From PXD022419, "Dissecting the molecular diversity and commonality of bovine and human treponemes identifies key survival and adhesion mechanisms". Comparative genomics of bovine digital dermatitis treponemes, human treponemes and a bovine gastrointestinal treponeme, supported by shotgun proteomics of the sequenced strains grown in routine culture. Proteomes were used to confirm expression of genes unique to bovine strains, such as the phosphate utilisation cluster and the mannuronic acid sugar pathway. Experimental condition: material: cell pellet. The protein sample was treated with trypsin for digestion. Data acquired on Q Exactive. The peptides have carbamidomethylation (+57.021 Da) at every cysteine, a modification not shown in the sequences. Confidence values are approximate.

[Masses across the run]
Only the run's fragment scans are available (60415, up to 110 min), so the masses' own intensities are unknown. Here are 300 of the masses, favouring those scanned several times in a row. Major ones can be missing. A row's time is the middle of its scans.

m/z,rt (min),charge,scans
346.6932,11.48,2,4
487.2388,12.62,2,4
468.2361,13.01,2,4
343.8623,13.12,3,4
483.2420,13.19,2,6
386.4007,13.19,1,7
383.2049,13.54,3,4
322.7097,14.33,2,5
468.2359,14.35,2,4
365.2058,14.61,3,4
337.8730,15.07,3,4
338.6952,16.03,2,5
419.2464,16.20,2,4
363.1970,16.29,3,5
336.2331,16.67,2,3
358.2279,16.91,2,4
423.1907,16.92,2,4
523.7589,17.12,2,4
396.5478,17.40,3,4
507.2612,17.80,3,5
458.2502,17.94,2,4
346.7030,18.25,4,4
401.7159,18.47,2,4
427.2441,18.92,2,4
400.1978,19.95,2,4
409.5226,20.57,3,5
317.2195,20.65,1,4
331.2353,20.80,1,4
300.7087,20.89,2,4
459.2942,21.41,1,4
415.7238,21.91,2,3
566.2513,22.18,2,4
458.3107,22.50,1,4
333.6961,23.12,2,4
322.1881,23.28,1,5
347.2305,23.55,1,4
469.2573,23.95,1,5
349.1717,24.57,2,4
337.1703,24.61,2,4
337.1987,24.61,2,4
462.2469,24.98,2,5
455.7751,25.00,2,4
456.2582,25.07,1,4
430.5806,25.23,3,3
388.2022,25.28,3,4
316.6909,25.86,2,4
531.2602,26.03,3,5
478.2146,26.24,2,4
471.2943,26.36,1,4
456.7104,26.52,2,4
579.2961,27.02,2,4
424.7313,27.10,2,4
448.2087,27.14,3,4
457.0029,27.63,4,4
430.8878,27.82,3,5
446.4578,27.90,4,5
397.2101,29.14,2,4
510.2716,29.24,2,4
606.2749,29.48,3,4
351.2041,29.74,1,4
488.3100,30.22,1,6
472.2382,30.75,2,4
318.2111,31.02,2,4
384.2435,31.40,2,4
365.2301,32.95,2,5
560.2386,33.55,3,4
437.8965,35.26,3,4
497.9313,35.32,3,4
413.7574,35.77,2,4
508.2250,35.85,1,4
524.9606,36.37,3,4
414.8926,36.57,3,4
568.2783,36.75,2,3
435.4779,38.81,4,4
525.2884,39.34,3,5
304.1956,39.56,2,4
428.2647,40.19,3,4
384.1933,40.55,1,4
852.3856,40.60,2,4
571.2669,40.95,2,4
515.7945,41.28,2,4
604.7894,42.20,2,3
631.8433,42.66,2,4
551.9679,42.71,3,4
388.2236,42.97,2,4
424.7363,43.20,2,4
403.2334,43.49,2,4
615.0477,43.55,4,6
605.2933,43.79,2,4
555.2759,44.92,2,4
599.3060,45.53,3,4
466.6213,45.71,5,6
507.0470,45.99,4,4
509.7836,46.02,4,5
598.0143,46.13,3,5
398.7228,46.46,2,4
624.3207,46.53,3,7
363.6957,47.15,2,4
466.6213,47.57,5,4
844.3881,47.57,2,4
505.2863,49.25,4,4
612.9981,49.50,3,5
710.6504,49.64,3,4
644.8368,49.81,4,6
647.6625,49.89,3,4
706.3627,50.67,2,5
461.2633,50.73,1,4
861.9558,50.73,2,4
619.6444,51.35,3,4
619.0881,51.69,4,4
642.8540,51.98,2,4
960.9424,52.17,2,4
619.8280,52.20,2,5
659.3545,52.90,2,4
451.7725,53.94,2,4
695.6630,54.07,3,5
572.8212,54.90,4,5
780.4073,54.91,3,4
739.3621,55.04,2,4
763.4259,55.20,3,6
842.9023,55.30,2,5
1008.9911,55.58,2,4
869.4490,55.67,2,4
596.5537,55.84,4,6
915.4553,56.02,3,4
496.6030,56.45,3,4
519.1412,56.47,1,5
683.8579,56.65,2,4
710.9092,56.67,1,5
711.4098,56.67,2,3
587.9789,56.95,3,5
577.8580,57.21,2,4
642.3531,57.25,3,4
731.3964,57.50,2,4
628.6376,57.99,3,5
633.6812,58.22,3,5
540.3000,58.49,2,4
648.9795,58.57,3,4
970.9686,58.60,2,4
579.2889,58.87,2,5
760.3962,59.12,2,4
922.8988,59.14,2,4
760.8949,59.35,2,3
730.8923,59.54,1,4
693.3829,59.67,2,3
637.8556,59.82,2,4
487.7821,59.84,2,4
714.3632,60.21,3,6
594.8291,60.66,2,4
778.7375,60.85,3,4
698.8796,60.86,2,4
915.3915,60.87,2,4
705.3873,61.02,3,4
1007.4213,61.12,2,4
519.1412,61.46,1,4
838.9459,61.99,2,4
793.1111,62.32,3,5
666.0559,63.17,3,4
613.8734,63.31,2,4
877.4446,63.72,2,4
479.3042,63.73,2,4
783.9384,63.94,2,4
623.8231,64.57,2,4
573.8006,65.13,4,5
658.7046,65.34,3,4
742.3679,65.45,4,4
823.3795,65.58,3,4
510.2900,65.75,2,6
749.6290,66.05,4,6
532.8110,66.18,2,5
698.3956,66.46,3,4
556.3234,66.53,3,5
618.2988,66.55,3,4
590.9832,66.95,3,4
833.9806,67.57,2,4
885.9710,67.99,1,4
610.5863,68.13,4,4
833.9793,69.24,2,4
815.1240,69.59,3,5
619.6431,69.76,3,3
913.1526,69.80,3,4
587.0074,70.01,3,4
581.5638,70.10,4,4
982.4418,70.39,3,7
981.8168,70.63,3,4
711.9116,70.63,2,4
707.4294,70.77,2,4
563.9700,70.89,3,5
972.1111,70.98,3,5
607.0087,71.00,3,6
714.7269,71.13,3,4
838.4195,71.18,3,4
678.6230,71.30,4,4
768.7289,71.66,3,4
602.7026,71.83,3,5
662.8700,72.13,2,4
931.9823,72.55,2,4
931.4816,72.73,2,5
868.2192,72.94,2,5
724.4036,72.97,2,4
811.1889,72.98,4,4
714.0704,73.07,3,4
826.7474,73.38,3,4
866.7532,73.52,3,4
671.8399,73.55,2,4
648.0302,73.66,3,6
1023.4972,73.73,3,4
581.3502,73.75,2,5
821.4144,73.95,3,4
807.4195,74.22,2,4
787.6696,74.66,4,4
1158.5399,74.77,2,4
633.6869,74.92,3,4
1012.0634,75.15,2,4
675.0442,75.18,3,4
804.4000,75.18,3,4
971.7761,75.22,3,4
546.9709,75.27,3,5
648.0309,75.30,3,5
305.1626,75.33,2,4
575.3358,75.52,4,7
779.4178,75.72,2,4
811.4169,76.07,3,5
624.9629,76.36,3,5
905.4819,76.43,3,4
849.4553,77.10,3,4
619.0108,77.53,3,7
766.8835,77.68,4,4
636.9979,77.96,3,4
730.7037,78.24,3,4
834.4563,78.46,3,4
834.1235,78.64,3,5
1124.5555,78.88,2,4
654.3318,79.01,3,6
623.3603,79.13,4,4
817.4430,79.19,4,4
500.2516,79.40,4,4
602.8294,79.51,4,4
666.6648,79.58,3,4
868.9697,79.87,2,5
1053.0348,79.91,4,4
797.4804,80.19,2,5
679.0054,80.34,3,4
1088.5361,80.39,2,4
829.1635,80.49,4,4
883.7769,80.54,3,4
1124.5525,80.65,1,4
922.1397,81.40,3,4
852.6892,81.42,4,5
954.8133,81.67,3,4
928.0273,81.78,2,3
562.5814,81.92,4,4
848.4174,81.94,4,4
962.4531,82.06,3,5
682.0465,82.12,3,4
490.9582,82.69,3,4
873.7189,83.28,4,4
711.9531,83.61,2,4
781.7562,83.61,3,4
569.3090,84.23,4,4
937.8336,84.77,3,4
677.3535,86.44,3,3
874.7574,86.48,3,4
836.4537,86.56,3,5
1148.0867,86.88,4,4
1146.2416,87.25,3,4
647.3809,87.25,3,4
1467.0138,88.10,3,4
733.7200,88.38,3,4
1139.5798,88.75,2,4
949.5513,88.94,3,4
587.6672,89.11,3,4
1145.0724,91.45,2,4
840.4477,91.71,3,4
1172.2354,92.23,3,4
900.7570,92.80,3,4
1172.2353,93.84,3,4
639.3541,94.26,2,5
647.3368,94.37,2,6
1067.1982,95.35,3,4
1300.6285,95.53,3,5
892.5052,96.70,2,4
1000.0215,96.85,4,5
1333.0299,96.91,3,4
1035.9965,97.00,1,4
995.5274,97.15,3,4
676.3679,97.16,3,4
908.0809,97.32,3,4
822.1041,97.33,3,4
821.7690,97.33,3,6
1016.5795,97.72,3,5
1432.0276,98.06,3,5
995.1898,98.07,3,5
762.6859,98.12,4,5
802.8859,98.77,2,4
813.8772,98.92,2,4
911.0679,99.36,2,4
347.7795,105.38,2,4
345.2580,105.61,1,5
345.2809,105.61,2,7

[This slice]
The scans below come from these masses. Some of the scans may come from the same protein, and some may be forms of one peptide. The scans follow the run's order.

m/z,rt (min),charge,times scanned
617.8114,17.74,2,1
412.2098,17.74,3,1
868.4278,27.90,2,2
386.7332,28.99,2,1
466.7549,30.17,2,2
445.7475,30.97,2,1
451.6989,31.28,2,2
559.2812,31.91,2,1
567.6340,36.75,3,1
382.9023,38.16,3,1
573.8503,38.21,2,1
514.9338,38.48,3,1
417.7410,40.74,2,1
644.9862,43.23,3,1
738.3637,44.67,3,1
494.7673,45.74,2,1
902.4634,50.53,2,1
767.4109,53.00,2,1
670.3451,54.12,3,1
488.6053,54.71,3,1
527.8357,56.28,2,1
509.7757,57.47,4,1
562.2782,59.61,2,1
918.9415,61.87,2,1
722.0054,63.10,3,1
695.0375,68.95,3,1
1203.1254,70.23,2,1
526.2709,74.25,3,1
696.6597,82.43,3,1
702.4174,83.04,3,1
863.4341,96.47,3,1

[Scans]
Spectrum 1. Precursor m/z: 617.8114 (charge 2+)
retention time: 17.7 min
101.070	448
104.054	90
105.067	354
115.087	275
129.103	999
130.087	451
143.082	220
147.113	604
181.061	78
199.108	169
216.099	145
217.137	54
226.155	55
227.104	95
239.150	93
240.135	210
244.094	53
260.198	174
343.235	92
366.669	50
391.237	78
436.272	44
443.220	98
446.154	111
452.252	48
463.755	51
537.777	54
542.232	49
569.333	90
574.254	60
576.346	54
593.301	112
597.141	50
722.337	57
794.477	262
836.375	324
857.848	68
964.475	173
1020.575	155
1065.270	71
Suggested sequence: AAQKNESDMIK
Certainty: 0.99
Could also be: none close
Fragment matches: 101.070 = immonium Q, 104.054 = immonium M, 115.087 = a2, 129.103 = y1-H2O, 130.087 = y1-NH3, 143.082 = b2, 147.113 = y1, 260.198 = y2, 391.237 = y3, 446.154 = NESD internal, 537.777 = y9-H2O++, 593.301 = y5, 722.337 = y6, 836.375 = y7, 964.475 = y8

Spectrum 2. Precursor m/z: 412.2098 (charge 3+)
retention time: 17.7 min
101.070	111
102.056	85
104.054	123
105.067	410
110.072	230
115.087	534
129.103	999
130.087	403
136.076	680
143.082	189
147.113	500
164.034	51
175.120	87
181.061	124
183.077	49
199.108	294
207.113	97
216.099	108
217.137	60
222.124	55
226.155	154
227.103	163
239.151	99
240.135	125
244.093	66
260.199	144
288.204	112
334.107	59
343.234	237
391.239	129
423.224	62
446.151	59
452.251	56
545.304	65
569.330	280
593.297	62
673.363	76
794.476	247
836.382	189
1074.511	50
The same neutral mass as scan 1, at another charge and at about the same time. Shared peaks include that scan's b2, y1, y2, y3, y5 and y7.
Suggested sequence: AAQKNESDMIK
Certainty: 0.99
Could also be: none close
Fragment matches: 101.070 = immonium Q, 102.056 = immonium E, 104.054 = immonium M, 115.087 = a2, 129.103 = y1-H2O, 130.087 = y1-NH3, 143.082 = b2, 147.113 = y1, 260.199 = y2, 334.107 = SDM internal, 391.239 = y3, 446.151 = NESD internal, 593.297 = y5, 836.382 = y7

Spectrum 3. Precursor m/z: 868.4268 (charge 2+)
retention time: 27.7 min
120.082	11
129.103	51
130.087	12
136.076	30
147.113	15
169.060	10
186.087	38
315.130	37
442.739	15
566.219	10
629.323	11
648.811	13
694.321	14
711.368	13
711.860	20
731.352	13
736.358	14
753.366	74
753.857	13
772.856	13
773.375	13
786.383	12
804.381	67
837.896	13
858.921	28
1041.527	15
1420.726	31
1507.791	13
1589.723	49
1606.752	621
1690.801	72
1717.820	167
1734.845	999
Suggested sequence: no peptide assigned

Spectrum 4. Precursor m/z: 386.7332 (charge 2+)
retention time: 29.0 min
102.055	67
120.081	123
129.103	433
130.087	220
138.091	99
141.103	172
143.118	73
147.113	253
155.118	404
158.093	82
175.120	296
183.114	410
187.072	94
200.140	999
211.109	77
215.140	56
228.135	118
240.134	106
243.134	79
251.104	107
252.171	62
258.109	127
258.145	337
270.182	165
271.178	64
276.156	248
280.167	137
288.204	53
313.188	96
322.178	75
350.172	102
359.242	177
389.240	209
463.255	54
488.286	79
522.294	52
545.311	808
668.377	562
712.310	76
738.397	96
Suggested sequence: NLGVIEK
Certainty: 0.95
Could also be: none close
Fragment matches: 102.055 = immonium E, 129.103 = y1-H2O, 130.087 = y1-NH3, 147.113 = y1, 200.140 = a2, 211.109 = b2-NH3, 228.135 = b2, 258.145 = y2-H2O, 270.182 = LGV internal, 276.156 = y2, 389.240 = y3

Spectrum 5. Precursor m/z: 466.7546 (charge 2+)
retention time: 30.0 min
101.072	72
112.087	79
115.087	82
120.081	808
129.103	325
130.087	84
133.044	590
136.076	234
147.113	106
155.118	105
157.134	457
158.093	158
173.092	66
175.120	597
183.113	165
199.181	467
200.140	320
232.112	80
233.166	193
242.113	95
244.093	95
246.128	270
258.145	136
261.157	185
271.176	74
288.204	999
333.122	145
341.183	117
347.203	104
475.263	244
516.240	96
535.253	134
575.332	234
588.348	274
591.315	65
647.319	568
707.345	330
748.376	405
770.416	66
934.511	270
Suggested sequence: ALCLQTAR
Certainty: 0.99
Could also be: none close
Fragment matches: 101.072 = immonium Q, 112.087 = immonium R-NH3, 133.044 = immonium C(cam), 157.134 = a2, 158.093 = y1-NH3, 175.120 = y1, 347.203 = y3, 475.263 = y4, 588.348 = y5, 748.376 = y6

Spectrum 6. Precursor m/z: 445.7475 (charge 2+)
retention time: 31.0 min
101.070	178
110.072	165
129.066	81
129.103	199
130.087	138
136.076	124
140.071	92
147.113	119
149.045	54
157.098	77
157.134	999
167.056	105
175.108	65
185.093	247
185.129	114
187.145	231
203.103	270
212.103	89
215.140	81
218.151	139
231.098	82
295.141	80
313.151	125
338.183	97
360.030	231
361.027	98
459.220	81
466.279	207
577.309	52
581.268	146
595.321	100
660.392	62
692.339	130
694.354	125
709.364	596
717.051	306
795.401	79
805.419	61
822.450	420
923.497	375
Suggested sequence: TETILDAK
Certainty: 0.90
Could also be: none close
Fragment matches: 129.103 = y1-H2O, 130.087 = y1-NH3, 147.113 = y1, 203.103 = a2, 218.151 = y2, 231.098 = b2, 660.392 = y6
Likely co-fragmented peptide: AIGATTLNEYRK, 3+, precursor 446.25. Ions: 185.129 = b2, 466.279 = y3, 595.321 = y4, 709.364 = y5, 822.450 = y6, 923.497 = y7

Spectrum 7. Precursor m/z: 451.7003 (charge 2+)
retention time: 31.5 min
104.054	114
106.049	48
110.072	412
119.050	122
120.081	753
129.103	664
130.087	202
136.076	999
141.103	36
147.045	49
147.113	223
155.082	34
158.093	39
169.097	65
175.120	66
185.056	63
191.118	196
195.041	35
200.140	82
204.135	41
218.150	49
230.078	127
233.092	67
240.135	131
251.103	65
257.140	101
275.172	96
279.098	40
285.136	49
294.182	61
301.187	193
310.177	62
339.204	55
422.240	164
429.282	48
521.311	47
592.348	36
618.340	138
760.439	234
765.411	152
Suggested sequence: DNSEYFK
Certainty: 0.85
Could also be: none close
Fragment matches: 120.081 = immonium F, 129.103 = y1-H2O, 130.087 = y1-NH3, 136.076 = immonium Y, 147.113 = y1, 230.078 = b2, 285.136 = y4-NH3++, 294.182 = y2
Likely co-fragmented peptide: YDNAKPAAVFGAK, 3+, precursor 451.24. Ions: 218.150 = y2, 275.172 = y3, 279.098 = b2, 422.240 = y4, 521.311 = y5, 592.348 = y6, 760.439 = y8

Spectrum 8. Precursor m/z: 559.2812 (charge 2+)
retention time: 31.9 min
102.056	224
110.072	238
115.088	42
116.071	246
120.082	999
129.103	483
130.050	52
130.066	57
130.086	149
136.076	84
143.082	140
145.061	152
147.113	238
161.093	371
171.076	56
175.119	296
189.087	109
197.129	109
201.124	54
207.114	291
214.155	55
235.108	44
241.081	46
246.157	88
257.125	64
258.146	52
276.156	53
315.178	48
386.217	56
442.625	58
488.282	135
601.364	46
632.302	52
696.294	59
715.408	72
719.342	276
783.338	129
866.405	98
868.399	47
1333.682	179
Suggested sequence: SGEENIELAR
Certainty: 0.90
Could also be: none close
Fragment matches: 102.056 = immonium E, 145.061 = b2, 175.119 = y1, 246.157 = y2, 488.282 = y4, 601.364 = y5, 715.408 = y6

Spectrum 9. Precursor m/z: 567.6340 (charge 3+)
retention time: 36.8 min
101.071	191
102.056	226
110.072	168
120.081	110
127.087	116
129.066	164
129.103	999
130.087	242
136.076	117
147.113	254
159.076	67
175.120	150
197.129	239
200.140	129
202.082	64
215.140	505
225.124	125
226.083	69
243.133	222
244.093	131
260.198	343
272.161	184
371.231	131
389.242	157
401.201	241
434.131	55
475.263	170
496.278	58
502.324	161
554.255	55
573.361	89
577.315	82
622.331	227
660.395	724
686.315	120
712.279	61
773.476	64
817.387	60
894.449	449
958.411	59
Suggested sequence: AKNEENNQISALELK
Certainty: 0.99
Could also be: none close
Fragment matches: 101.071 = immonium Q, 102.056 = immonium E, 129.103 = y1-H2O, 130.087 = y1-NH3, 147.113 = y1, 200.140 = b2, 260.198 = y2, 272.161 = ISA internal, 371.231 = y3-H2O, 389.242 = y3, 502.324 = y4, 554.255 = b5-H2O, 573.361 = y5, 660.395 = y6, 686.315 = b6, 773.476 = y7

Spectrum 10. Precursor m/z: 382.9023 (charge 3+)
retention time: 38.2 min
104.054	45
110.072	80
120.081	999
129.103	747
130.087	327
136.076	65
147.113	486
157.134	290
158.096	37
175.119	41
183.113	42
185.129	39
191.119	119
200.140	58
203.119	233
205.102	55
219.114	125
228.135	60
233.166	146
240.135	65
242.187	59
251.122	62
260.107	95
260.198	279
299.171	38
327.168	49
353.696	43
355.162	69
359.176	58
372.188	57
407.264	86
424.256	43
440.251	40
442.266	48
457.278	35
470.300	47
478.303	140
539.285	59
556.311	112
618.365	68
Suggested sequence: AIKENIAFIK
Certainty: 0.99
Could also be: none close
Fragment matches: 120.081 = immonium F, 129.103 = y1-H2O, 130.087 = y1-NH3, 147.113 = y1, 157.134 = a2, 185.129 = b2, 191.119 = AF-CO internal, 200.140 = NI-CO internal, 219.114 = AF internal, 228.135 = NI internal, 242.187 = y2-H2O, 260.198 = y2, 299.171 = NIA internal, 372.188 = KEN internal, 407.264 = y3, 424.256 = b4-H2O, 442.266 = b4, 478.303 = y4, 539.285 = b5-NH3, 556.311 = b5

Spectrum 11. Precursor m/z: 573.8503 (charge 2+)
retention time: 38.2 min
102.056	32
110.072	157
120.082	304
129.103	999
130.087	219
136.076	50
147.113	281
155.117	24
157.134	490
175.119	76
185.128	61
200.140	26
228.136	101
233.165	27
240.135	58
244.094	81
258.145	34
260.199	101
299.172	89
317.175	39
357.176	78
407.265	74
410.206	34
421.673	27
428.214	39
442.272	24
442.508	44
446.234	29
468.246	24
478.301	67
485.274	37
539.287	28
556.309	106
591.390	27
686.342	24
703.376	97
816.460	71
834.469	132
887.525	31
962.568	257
Same neutral mass as scan 10, in a different charge state and at about the same time. Recurring here: that scan's b2, b4, b5, y1, y2, y3 and y4.
Suggested sequence: AIKENIAFIK
Certainty: 0.99
Could also be: none close
Fragment matches: 102.056 = immonium E, 120.082 = immonium F, 129.103 = y1-H2O, 130.087 = y1-NH3, 147.113 = y1, 157.134 = a2, 185.128 = b2, 200.140 = NI-CO internal, 228.136 = NI internal, 240.135 = KE-H2O internal, 244.094 = EN internal, 258.145 = KE internal, 260.199 = y2, 299.172 = NIA internal, 357.176 = ENI internal, 407.265 = y3, 428.214 = ENIA internal, 442.272 = b4, 478.301 = y4, 485.274 = IKEN internal, 539.287 = b5-NH3, 556.309 = b5, 591.390 = y5, 816.460 = y7-H2O, 834.469 = y7, 962.568 = y8

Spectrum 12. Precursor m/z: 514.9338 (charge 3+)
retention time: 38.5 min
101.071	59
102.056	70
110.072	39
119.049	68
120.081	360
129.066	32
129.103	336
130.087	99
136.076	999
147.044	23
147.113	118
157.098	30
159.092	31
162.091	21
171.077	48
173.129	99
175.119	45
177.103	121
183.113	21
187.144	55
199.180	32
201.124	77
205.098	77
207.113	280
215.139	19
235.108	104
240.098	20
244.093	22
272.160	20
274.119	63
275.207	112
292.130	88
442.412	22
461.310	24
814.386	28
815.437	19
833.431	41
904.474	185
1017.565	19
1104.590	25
Suggested sequence: YAGFSLAEQDSVKK
Certainty: 0.99
Could also be: none close
Fragment matches: 101.071 = immonium Q, 102.056 = immonium E, 120.081 = immonium F, 129.066 = AG internal, 129.103 = y1-H2O, 130.087 = y1-NH3, 136.076 = immonium Y, 147.113 = y1, 173.129 = SL-CO internal, 177.103 = GF-CO internal, 183.113 = SL-H2O internal, 201.124 = SL internal, 205.098 = GF internal, 207.113 = a2, 235.108 = b2, 244.093 = QD internal, 272.160 = SLA internal, 274.119 = b3-H2O, 275.207 = y2, 292.130 = b3, 461.310 = y4, 815.437 = y7-H2O, 833.431 = y7, 904.474 = y8, 1017.565 = y9, 1104.590 = y10

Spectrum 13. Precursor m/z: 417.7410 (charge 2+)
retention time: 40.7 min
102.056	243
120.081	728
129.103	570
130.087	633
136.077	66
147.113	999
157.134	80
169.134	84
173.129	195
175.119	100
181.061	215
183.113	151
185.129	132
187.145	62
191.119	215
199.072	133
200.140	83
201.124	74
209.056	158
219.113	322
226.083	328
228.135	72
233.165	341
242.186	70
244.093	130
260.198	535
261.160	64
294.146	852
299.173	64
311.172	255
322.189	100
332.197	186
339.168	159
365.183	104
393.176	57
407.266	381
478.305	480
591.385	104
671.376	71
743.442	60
Compared with scan 10, this peptide measures about 312.22 Da lighter. The peaks in common include that scan's y1, y2, y3 and y4. Moved by the same mass: that scan's b5 to 244.093 (b2 here).
Suggested sequence: ENIAFIK
Certainty: 0.99
Could also be: none close
Fragment matches: 102.056 = a1, 120.081 = immonium F, 129.103 = y1-H2O, 130.087 = y1-NH3, 147.113 = y1, 157.134 = IA-CO internal, 185.129 = IA internal, 191.119 = AF-CO internal, 200.140 = NI-CO internal, 219.113 = AF internal, 226.083 = b2-H2O, 228.135 = NI internal, 233.165 = FI-CO internal, 242.186 = y2-H2O, 244.093 = b2, 260.198 = y2, 261.160 = FI internal, 299.173 = NIA internal, 332.197 = IAF internal, 339.168 = b3-H2O, 407.266 = y3, 478.305 = y4, 591.385 = y5

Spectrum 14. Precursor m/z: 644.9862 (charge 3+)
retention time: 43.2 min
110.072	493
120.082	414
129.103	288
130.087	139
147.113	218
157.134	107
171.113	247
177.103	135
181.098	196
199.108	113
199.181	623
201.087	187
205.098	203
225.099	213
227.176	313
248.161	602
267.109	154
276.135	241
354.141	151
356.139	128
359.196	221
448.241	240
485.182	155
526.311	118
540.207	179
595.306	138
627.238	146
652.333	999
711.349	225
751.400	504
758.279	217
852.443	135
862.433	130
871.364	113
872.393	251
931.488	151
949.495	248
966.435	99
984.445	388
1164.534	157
Suggested sequence: ILMSHEASDPTVGFAETK
Certainty: 0.99
Could also be: none close
Fragment matches: 110.072 = immonium H, 120.082 = immonium F, 129.103 = y1-H2O, 130.087 = y1-NH3, 147.113 = y1, 171.113 = PT-CO internal, 177.103 = GF-CO internal, 181.098 = PT-H2O internal, 199.108 = PT internal, 199.181 = a2, 201.087 = EA internal, 205.098 = GF internal, 225.099 = SH internal, 227.176 = b2, 248.161 = y2, 267.109 = HE internal, 276.135 = GFA internal, 354.141 = SHE internal, 356.139 = MSH internal, 359.196 = y3-H2O, 448.241 = y4, 485.182 = MSHE internal, 595.306 = y5, 652.333 = y6, 711.349 = b6, 751.400 = y7, 852.443 = y8, 931.488 = y9-H2O, 949.495 = y9, 966.435 = b9-H2O, 984.445 = b9, 1164.534 = b11-H2O

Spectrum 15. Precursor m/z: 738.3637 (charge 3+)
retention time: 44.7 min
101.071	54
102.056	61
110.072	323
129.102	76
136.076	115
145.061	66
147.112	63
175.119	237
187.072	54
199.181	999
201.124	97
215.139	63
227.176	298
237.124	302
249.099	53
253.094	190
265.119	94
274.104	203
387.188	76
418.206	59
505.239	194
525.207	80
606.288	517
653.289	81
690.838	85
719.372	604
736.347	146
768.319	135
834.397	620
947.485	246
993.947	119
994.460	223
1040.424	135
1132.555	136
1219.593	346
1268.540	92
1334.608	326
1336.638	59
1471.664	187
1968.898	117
Suggested sequence: ILSGELEHDSGQIDITSNER
Certainty: 0.99
Could also be: none close
Fragment matches: 101.071 = immonium Q, 102.056 = immonium E, 110.072 = immonium H, 145.061 = SG internal, 175.119 = y1, 187.072 = GE internal, 199.181 = a2, 201.124 = LS internal, 215.139 = IT internal, 227.176 = b2, 253.094 = HD internal, 274.104 = SGE internal, 387.188 = LSGE internal, 418.206 = y3, 505.239 = y4, 606.288 = y5, 719.372 = y6, 736.347 = y13++, 834.397 = y7, 947.485 = y8, 993.947 = y18++, 1132.555 = y10, 1219.593 = y11, 1334.608 = y12, 1471.664 = y13, 1968.898 = y18-H2O

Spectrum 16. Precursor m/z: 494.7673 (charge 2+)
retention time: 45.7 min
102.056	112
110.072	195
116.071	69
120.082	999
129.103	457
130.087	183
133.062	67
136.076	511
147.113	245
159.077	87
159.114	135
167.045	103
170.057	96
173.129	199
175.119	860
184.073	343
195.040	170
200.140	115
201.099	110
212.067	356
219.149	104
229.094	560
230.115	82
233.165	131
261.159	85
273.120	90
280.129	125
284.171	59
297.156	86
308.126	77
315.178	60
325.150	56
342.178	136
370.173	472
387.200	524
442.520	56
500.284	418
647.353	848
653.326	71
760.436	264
Suggested sequence: NNLFLPDR
Certainty: 0.99
Could also be: none close
Fragment matches: 120.082 = immonium F, 175.119 = y1, 201.099 = a2, 212.067 = b2-NH3, 229.094 = b2, 233.165 = LF-CO internal, 261.159 = LF internal, 273.120 = y2-NH3, 315.178 = y5-H2O++, 325.150 = b3-NH3, 342.178 = b3, 370.173 = y3-NH3, 387.200 = y3, 500.284 = y4, 647.353 = y5, 760.436 = y6

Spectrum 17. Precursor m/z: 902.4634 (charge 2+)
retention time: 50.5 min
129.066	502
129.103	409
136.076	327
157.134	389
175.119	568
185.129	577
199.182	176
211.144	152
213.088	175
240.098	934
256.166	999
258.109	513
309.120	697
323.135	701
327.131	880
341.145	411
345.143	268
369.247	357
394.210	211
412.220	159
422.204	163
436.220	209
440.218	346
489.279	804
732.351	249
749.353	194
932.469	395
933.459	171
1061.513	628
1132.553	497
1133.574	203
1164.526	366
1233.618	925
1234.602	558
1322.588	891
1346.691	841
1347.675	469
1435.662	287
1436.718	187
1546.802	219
Suggested sequence: EQSIITAETVQDSINR
Certainty: 0.99
Could also be: none close
Fragment matches: 175.119 = y1, 240.098 = b2-H2O, 258.109 = b2, 327.131 = b3-H2O, 345.143 = b3, 440.218 = b4-H2O, 489.279 = y4, 732.351 = y6, 932.469 = y8, 1061.513 = y9, 1132.553 = y10, 1233.618 = y11, 1346.691 = y12, 1546.802 = y14

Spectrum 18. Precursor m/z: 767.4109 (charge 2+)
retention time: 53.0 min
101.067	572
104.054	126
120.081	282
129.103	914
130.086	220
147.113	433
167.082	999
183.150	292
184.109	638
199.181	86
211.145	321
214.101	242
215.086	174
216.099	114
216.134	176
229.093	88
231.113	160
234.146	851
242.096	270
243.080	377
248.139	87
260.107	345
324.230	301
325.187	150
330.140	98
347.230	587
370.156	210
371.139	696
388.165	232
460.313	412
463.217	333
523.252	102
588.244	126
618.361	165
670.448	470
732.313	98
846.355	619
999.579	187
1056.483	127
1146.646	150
Suggested sequence: QMQFTNNPIILSK
Certainty: 0.99
Could also be: none close
Fragment matches: 104.054 = immonium M, 120.081 = immonium F, 129.103 = y1-H2O, 130.086 = y1-NH3, 147.113 = y1, 183.150 = PI-CO internal, 211.145 = PI internal, 216.099 = TN internal, 216.134 = y2-H2O, 229.093 = NN internal, 234.146 = y2, 242.096 = b2-H2O, 243.080 = b2-NH3, 260.107 = b2, 324.230 = PII internal, 325.187 = NPI internal, 330.140 = TNN internal, 347.230 = y3, 370.156 = b3-H2O, 371.139 = b3-NH3, 388.165 = b3, 460.313 = y4, 670.448 = y6, 732.313 = b6-H2O, 846.355 = b7-H2O, 999.579 = y9, 1056.483 = b9-H2O, 1146.646 = y10

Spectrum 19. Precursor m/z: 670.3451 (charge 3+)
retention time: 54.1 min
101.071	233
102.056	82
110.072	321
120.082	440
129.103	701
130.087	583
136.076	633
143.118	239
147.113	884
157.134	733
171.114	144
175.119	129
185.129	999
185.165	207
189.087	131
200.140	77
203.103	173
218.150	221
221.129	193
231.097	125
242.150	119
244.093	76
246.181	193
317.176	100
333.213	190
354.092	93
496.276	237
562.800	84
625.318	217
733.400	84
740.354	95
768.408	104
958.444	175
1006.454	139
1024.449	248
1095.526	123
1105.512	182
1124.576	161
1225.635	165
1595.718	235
Suggested sequence: IAVLQQNHFAFDEYSVK
Certainty: 0.99
Could also be: none close
Fragment matches: 101.071 = immonium Q, 102.056 = immonium E, 110.072 = immonium H, 120.082 = immonium F, 129.103 = y1-H2O, 130.087 = y1-NH3, 136.076 = immonium Y, 143.118 = AV-CO internal, 147.113 = y1, 157.134 = a2, 171.114 = AV internal, 185.129 = b2, 242.150 = LQ internal, 246.181 = y2, 333.213 = y3, 496.276 = y4, 625.318 = y5, 740.354 = y6, 958.444 = y8, 1105.512 = y9, 1595.718 = y13-NH3

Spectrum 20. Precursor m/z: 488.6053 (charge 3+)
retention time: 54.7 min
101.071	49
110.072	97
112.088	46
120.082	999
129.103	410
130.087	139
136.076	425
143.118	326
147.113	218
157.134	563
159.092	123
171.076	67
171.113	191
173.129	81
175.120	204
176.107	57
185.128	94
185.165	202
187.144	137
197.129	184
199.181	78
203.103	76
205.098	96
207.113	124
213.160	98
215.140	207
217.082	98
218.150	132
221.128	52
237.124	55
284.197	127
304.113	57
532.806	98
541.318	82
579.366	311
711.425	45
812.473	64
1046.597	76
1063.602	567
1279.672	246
Suggested sequence: AITDSFTGLLNRR
Certainty: 0.55
Could also be: none close
Fragment matches: 112.088 = immonium R-NH3, 120.082 = immonium F, 157.134 = a2, 175.120 = y1, 185.128 = b2, 284.197 = GLL internal, 304.113 = TDS internal, 541.318 = y4-NH3, 711.425 = y6-NH3, 812.473 = y7-NH3, 1063.602 = y9, 1279.672 = y11

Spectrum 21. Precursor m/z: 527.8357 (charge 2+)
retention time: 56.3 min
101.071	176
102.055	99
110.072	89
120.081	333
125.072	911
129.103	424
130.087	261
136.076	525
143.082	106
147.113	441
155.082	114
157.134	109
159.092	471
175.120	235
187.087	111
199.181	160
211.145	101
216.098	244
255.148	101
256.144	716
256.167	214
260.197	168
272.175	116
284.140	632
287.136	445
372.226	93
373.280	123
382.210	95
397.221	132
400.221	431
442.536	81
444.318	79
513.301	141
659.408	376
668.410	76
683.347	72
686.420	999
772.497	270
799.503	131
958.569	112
Suggested sequence: AAIIPTILSR
Certainty: 0.80
Could also be: none close
Fragment matches: 125.072 = b2-H2O, 143.082 = b2, 175.120 = y1, 256.167 = b3, 668.410 = y6-H2O, 686.420 = y6, 799.503 = y7

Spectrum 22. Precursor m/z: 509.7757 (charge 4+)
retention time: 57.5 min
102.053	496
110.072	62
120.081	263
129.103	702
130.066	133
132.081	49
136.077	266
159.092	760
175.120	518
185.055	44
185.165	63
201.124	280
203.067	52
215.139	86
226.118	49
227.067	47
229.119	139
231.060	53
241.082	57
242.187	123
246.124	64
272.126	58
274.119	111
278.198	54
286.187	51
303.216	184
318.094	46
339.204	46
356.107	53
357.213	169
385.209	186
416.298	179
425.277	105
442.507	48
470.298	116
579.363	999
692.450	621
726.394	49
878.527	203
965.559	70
Suggested sequence: LKDLLEEDDSWIYLKR
Certainty: 0.99
Could also be: none close
Fragment matches: 136.077 = immonium Y, 159.092 = immonium W, 175.120 = y1, 185.055 = DS-H2O internal, 201.124 = DL-CO internal, 203.067 = DS internal, 229.119 = DL internal, 231.060 = DD internal, 242.187 = b2, 246.124 = SW-CO internal, 274.119 = SW internal, 286.187 = y2-NH3, 303.216 = y2, 318.094 = DDS internal, 339.204 = b3-H2O, 357.213 = b3, 416.298 = y3, 470.298 = b4, 579.363 = y4, 692.450 = y5, 878.527 = y6, 965.559 = y7

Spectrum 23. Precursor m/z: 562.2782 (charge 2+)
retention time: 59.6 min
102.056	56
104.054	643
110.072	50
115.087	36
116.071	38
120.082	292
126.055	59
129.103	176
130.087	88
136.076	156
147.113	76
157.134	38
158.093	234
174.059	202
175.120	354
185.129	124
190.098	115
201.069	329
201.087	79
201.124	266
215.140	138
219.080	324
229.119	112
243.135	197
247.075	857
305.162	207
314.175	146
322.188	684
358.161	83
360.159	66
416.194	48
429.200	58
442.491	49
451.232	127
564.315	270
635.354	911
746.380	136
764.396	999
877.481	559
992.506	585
Suggested sequence: MDIEALEFR
Certainty: 0.99
Could also be: none close
Fragment matches: 102.056 = immonium E, 104.054 = immonium M, 120.082 = immonium F, 157.134 = AL-CO internal, 158.093 = y1-NH3, 175.120 = y1, 185.129 = AL internal, 201.087 = EA internal, 201.124 = DI-CO internal, 215.140 = IE-CO internal, 219.080 = a2, 229.119 = DI internal, 243.135 = IE internal, 247.075 = b2, 305.162 = y2-NH3, 314.175 = IEA internal, 322.188 = y2, 358.161 = DIE internal, 360.159 = b3, 429.200 = DIEA internal, 451.232 = y3, 564.315 = y4, 635.354 = y5, 746.380 = y6-H2O, 764.396 = y6, 877.481 = y7, 992.506 = y8

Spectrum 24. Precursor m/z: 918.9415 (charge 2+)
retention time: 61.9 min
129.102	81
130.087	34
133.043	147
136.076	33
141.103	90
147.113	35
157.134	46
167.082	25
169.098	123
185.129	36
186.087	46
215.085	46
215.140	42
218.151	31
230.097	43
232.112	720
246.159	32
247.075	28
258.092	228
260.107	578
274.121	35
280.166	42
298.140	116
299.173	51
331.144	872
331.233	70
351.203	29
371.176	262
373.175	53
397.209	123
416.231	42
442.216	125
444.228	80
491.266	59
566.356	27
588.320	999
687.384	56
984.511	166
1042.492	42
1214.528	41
Suggested sequence: CVALMDYPAEVPCLAK
Certainty: 0.99
Could also be: none close
Fragment matches: 129.102 = y1-H2O, 130.087 = y1-NH3, 133.043 = a1, 136.076 = immonium Y, 141.103 = PA-CO internal, 147.113 = y1, 157.134 = AL-CO internal, 169.098 = PA internal, 185.129 = AL internal, 218.151 = y2, 230.097 = PC-CO internal, 232.112 = a2, 247.075 = MD internal, 258.092 = PC internal, 260.107 = b2, 274.121 = CL internal, 298.140 = PAE internal, 331.144 = b3, 331.233 = y3, 371.176 = PCL internal, 397.209 = PAEV internal, 416.231 = a4, 442.216 = PCLA internal, 444.228 = b4, 491.266 = y4, 588.320 = y5, 687.384 = y6

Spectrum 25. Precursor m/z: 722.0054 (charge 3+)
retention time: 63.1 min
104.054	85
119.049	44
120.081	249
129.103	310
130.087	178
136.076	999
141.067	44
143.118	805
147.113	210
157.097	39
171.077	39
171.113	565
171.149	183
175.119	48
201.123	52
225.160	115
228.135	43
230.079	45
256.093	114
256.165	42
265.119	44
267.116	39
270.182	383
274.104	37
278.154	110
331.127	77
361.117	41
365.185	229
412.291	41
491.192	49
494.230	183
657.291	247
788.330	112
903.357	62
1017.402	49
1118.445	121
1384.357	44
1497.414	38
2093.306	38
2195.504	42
Suggested sequence: GIVVGLGTDAYTNDMYESMK
Certainty: 0.99
Could also be: none close
Fragment matches: 104.054 = immonium M, 129.103 = y1-H2O, 130.087 = y1-NH3, 136.076 = immonium Y, 143.118 = a2, 147.113 = y1, 157.097 = VG internal, 171.113 = b2, 228.135 = GLG internal, 230.079 = ND internal, 256.093 = GTD-H2O internal, 256.165 = VVG internal, 265.119 = YT internal, 270.182 = b3, 274.104 = GTD internal, 278.154 = y2, 331.127 = TND internal, 361.117 = NDM internal, 365.185 = y3, 494.230 = y4, 657.291 = y5, 788.330 = y6, 903.357 = y7, 1017.402 = y8, 1118.445 = y9

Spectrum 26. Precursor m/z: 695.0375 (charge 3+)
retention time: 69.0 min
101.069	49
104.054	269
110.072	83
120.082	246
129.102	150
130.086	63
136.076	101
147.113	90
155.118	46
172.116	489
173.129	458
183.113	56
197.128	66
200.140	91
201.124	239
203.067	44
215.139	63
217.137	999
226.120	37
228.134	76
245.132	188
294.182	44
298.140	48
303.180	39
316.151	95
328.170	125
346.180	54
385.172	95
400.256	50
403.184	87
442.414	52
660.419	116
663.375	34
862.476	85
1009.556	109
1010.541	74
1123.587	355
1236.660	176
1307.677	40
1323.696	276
Suggested sequence: MITVSDLSLNFSDRPLFK
Certainty: 0.99
Could also be: none close
Fragment matches: 104.054 = immonium M, 120.082 = immonium F, 129.102 = y1-H2O, 130.086 = y1-NH3, 147.113 = y1, 173.129 = TV-CO internal, 183.113 = TV-H2O internal, 197.128 = IT-H2O internal, 200.140 = LN-CO internal, 201.124 = TV internal, 203.067 = SD internal, 215.139 = IT internal, 217.137 = a2, 228.134 = LN internal, 245.132 = b2, 294.182 = y2, 298.140 = SDL-H2O internal, 316.151 = SDL internal, 328.170 = b3-H2O, 346.180 = b3, 403.184 = TVSD internal, 660.419 = y5, 862.476 = y7, 1009.556 = y8, 1123.587 = y9, 1236.660 = y10, 1323.696 = y11

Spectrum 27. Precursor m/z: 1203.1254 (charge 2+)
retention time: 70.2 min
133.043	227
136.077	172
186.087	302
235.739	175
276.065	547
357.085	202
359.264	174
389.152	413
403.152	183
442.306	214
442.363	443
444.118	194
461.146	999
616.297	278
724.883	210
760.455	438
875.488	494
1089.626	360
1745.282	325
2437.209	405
Suggested sequence: unknown

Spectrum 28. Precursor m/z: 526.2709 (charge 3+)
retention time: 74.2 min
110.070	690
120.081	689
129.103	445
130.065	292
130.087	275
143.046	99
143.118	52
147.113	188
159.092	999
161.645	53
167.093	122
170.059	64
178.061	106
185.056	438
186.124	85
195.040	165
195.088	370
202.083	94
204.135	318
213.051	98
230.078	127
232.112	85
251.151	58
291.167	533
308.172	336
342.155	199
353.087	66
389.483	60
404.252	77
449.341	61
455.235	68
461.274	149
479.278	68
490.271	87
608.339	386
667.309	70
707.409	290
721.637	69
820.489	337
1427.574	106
Suggested sequence: DNWFGHLVFGLSGK
Certainty: 0.99
Could also be: none close
Fragment matches: 110.070 = immonium H, 120.081 = immonium F, 129.103 = y1-H2O, 130.087 = y1-NH3, 147.113 = y1, 159.092 = immonium W, 167.093 = GH-CO internal, 186.124 = y2-H2O, 195.088 = GH internal, 202.083 = a2, 204.135 = y2, 213.051 = b2-NH3, 230.078 = b2, 251.151 = HL internal, 291.167 = y3, 308.172 = GHL internal, 342.155 = FGH internal, 404.252 = y4, 461.274 = y5, 479.278 = y9++, 608.339 = y6, 707.409 = y7, 820.489 = y8

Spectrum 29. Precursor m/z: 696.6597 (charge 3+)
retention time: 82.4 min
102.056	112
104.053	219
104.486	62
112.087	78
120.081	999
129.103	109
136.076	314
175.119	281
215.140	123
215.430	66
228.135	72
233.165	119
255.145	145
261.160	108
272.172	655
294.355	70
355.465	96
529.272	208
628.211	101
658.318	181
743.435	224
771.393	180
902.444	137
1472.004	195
Suggested sequence: LFAGDFFGEMAMLEQEPR
Certainty: 0.90
Could also be: none close
Fragment matches: 102.056 = immonium E, 104.053 = immonium M, 112.087 = immonium R-NH3, 120.081 = immonium F, 175.119 = y1, 233.165 = a2, 255.145 = y2-NH3, 261.160 = b2, 272.172 = y2, 529.272 = y4, 658.318 = y5, 771.393 = y6, 902.444 = y7

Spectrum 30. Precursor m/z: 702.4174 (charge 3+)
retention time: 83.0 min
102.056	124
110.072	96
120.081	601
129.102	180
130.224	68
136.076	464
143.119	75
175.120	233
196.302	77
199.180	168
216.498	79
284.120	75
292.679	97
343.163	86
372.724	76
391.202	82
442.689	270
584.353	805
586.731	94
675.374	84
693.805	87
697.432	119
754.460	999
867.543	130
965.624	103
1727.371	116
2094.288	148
Suggested sequence: LINDLGETGLVLIGLPGLAAR
Certainty: 0.90
Could also be: none close
Fragment matches: 102.056 = immonium E, 175.120 = y1, 199.180 = a2, 292.679 = y6++, 343.163 = IND internal, 584.353 = y6, 697.432 = y7, 754.460 = y8, 867.543 = y9

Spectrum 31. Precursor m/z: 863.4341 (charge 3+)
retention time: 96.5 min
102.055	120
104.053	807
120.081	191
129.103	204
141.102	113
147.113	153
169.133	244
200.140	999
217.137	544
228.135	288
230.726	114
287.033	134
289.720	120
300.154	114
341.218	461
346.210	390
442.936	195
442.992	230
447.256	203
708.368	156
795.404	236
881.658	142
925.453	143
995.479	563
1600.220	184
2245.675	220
Suggested sequence: NLLTTQFTMIADMIAESNFTAQK
Certainty: 0.90
Could also be: none close
Fragment matches: 102.055 = immonium E, 104.053 = immonium M, 120.081 = immonium F, 129.103 = y1-H2O, 147.113 = y1, 200.140 = a2, 228.135 = b2, 300.154 = IAD internal, 341.218 = b3, 346.210 = y3, 447.256 = y4, 708.368 = y6, 795.404 = y7, 995.479 = y9

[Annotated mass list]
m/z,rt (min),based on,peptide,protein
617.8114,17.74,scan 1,AAQKNESDMIK,ssnA
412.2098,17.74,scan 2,AAQKNESDMIK,ssnA
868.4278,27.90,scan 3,unassigned,-
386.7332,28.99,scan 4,NLGVIEK,ssnA
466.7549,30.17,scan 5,ALCLQTAR,"tRNA ligases class II (D, K and N) (A0A0B7H0C6)"
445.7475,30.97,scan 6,TETILDAK,ssnA
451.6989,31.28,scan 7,DNSEYFK,Probable ATP-binding protein YbiT (A0AAE6M8D2)
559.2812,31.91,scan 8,SGEENIELAR,diguanylate cyclase (A0A0B7GU96)
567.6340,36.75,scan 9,AKNEENNQISALELK,endopeptidase La (A0AAE6M5Z7)
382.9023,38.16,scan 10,AIKENIAFIK,ssnA
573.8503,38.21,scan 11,AIKENIAFIK,ssnA
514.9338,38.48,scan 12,YAGFSLAEQDSVKK,"tRNA ligases class II (D, K and N) (A0A0B7H0C6)"
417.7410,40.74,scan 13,ENIAFIK,ssnA
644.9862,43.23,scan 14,ILMSHEASDPTVGFAETK,ssnA
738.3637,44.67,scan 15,ILSGELEHDSGQIDITSNER,Probable ATP-binding protein YbiT (A0AAE6M8D2)
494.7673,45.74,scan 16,NNLFLPDR,endopeptidase La (A0AAE6M5Z7)
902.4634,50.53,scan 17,EQSIITAETVQDSINR,endopeptidase La (A0AAE6M5Z7)
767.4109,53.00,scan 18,QMQFTNNPIILSK,ssnA
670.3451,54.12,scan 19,IAVLQQNHFAFDEYSVK,Probable ATP-binding protein YbiT (A0AAE6M8D2)
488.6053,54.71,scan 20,AITDSFTGLLNRR (uncertain),"diguanylate cyclase (A0A0B7GU96), if the peptide is right"
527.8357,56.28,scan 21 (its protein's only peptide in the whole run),AAIIPTILSR (uncertain),"DNA polymerase III domain protein (A0A0B7H1L6), if the peptide is right (rests on one peptide)"
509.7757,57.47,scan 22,LKDLLEEDDSWIYLKR,endopeptidase La (A0AAE6M5Z7)
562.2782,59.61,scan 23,MDIEALEFR,"tRNA ligases class II (D, K and N) (A0A0B7H0C6)"
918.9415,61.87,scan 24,CVALMDYPAEVPCLAK,"tRNA ligases class II (D, K and N) (A0A0B7H0C6)"
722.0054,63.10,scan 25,GIVVGLGTDAYTNDMYESMK,ssnA
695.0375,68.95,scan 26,MITVSDLSLNFSDRPLFK,Probable ATP-binding protein YbiT (A0AAE6M8D2)
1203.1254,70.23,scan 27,unassigned,-
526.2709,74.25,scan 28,DNWFGHLVFGLSGK,ssnA
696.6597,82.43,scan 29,LFAGDFFGEMAMLEQEPR,diguanylate cyclase (A0A0B7GU96)
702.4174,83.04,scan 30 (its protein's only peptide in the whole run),LINDLGETGLVLIGLPGLAAR,AAA+ ATPase domain-containing protein (A0A0B7GZU8) (rests on one peptide)
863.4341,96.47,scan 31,NLLTTQFTMIADMIAESNFTAQK,endopeptidase La (A0AAE6M5Z7)

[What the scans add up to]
- Scans 1, 2, 4, 6, 10, 11, 13, 14, 18, 25 and 28: 9 peptides of Aminohydrolase SsnA (ssnA, A0A0B7GW06, Treponema phagedenis). These scans cover residues 45-52, 169-189, 302-321, 325-355, 360-366 and 386-399 of its 440 residues.
- Scans 5, 12, 23 and 24: 4 peptides of tRNA ligases class II (D, K and N) (TPHV1_80095, A0A0B7H0C6, Treponema phagedenis). These scans cover residues 41-57, 205-218 and 260-275 of its 380 residues.
- Scans 7, 15, 19 and 26: 4 peptides of Probable ATP-binding protein YbiT (FUT82_16520, A0AAE6M8D2, Treponema phagedenis). These scans cover residues 1-18, 46-82 and 396-402 of its 551 residues.
- Scans 8 and 29: 2 peptides of diguanylate cyclase (TPHV1_140050, A0A0B7GU96, Treponema phagedenis). These scans cover residues 68-95 of its 324 residues. Scan 20 may belong here too.
- Scans 9, 16, 17, 22 and 31: 5 peptides of endopeptidase La (FUT82_01000, A0AAE6M5Z7, Treponema phagedenis). These scans cover residues 158-172, 394-409, 521-543, 545-560 and 747-754 of its 807 residues.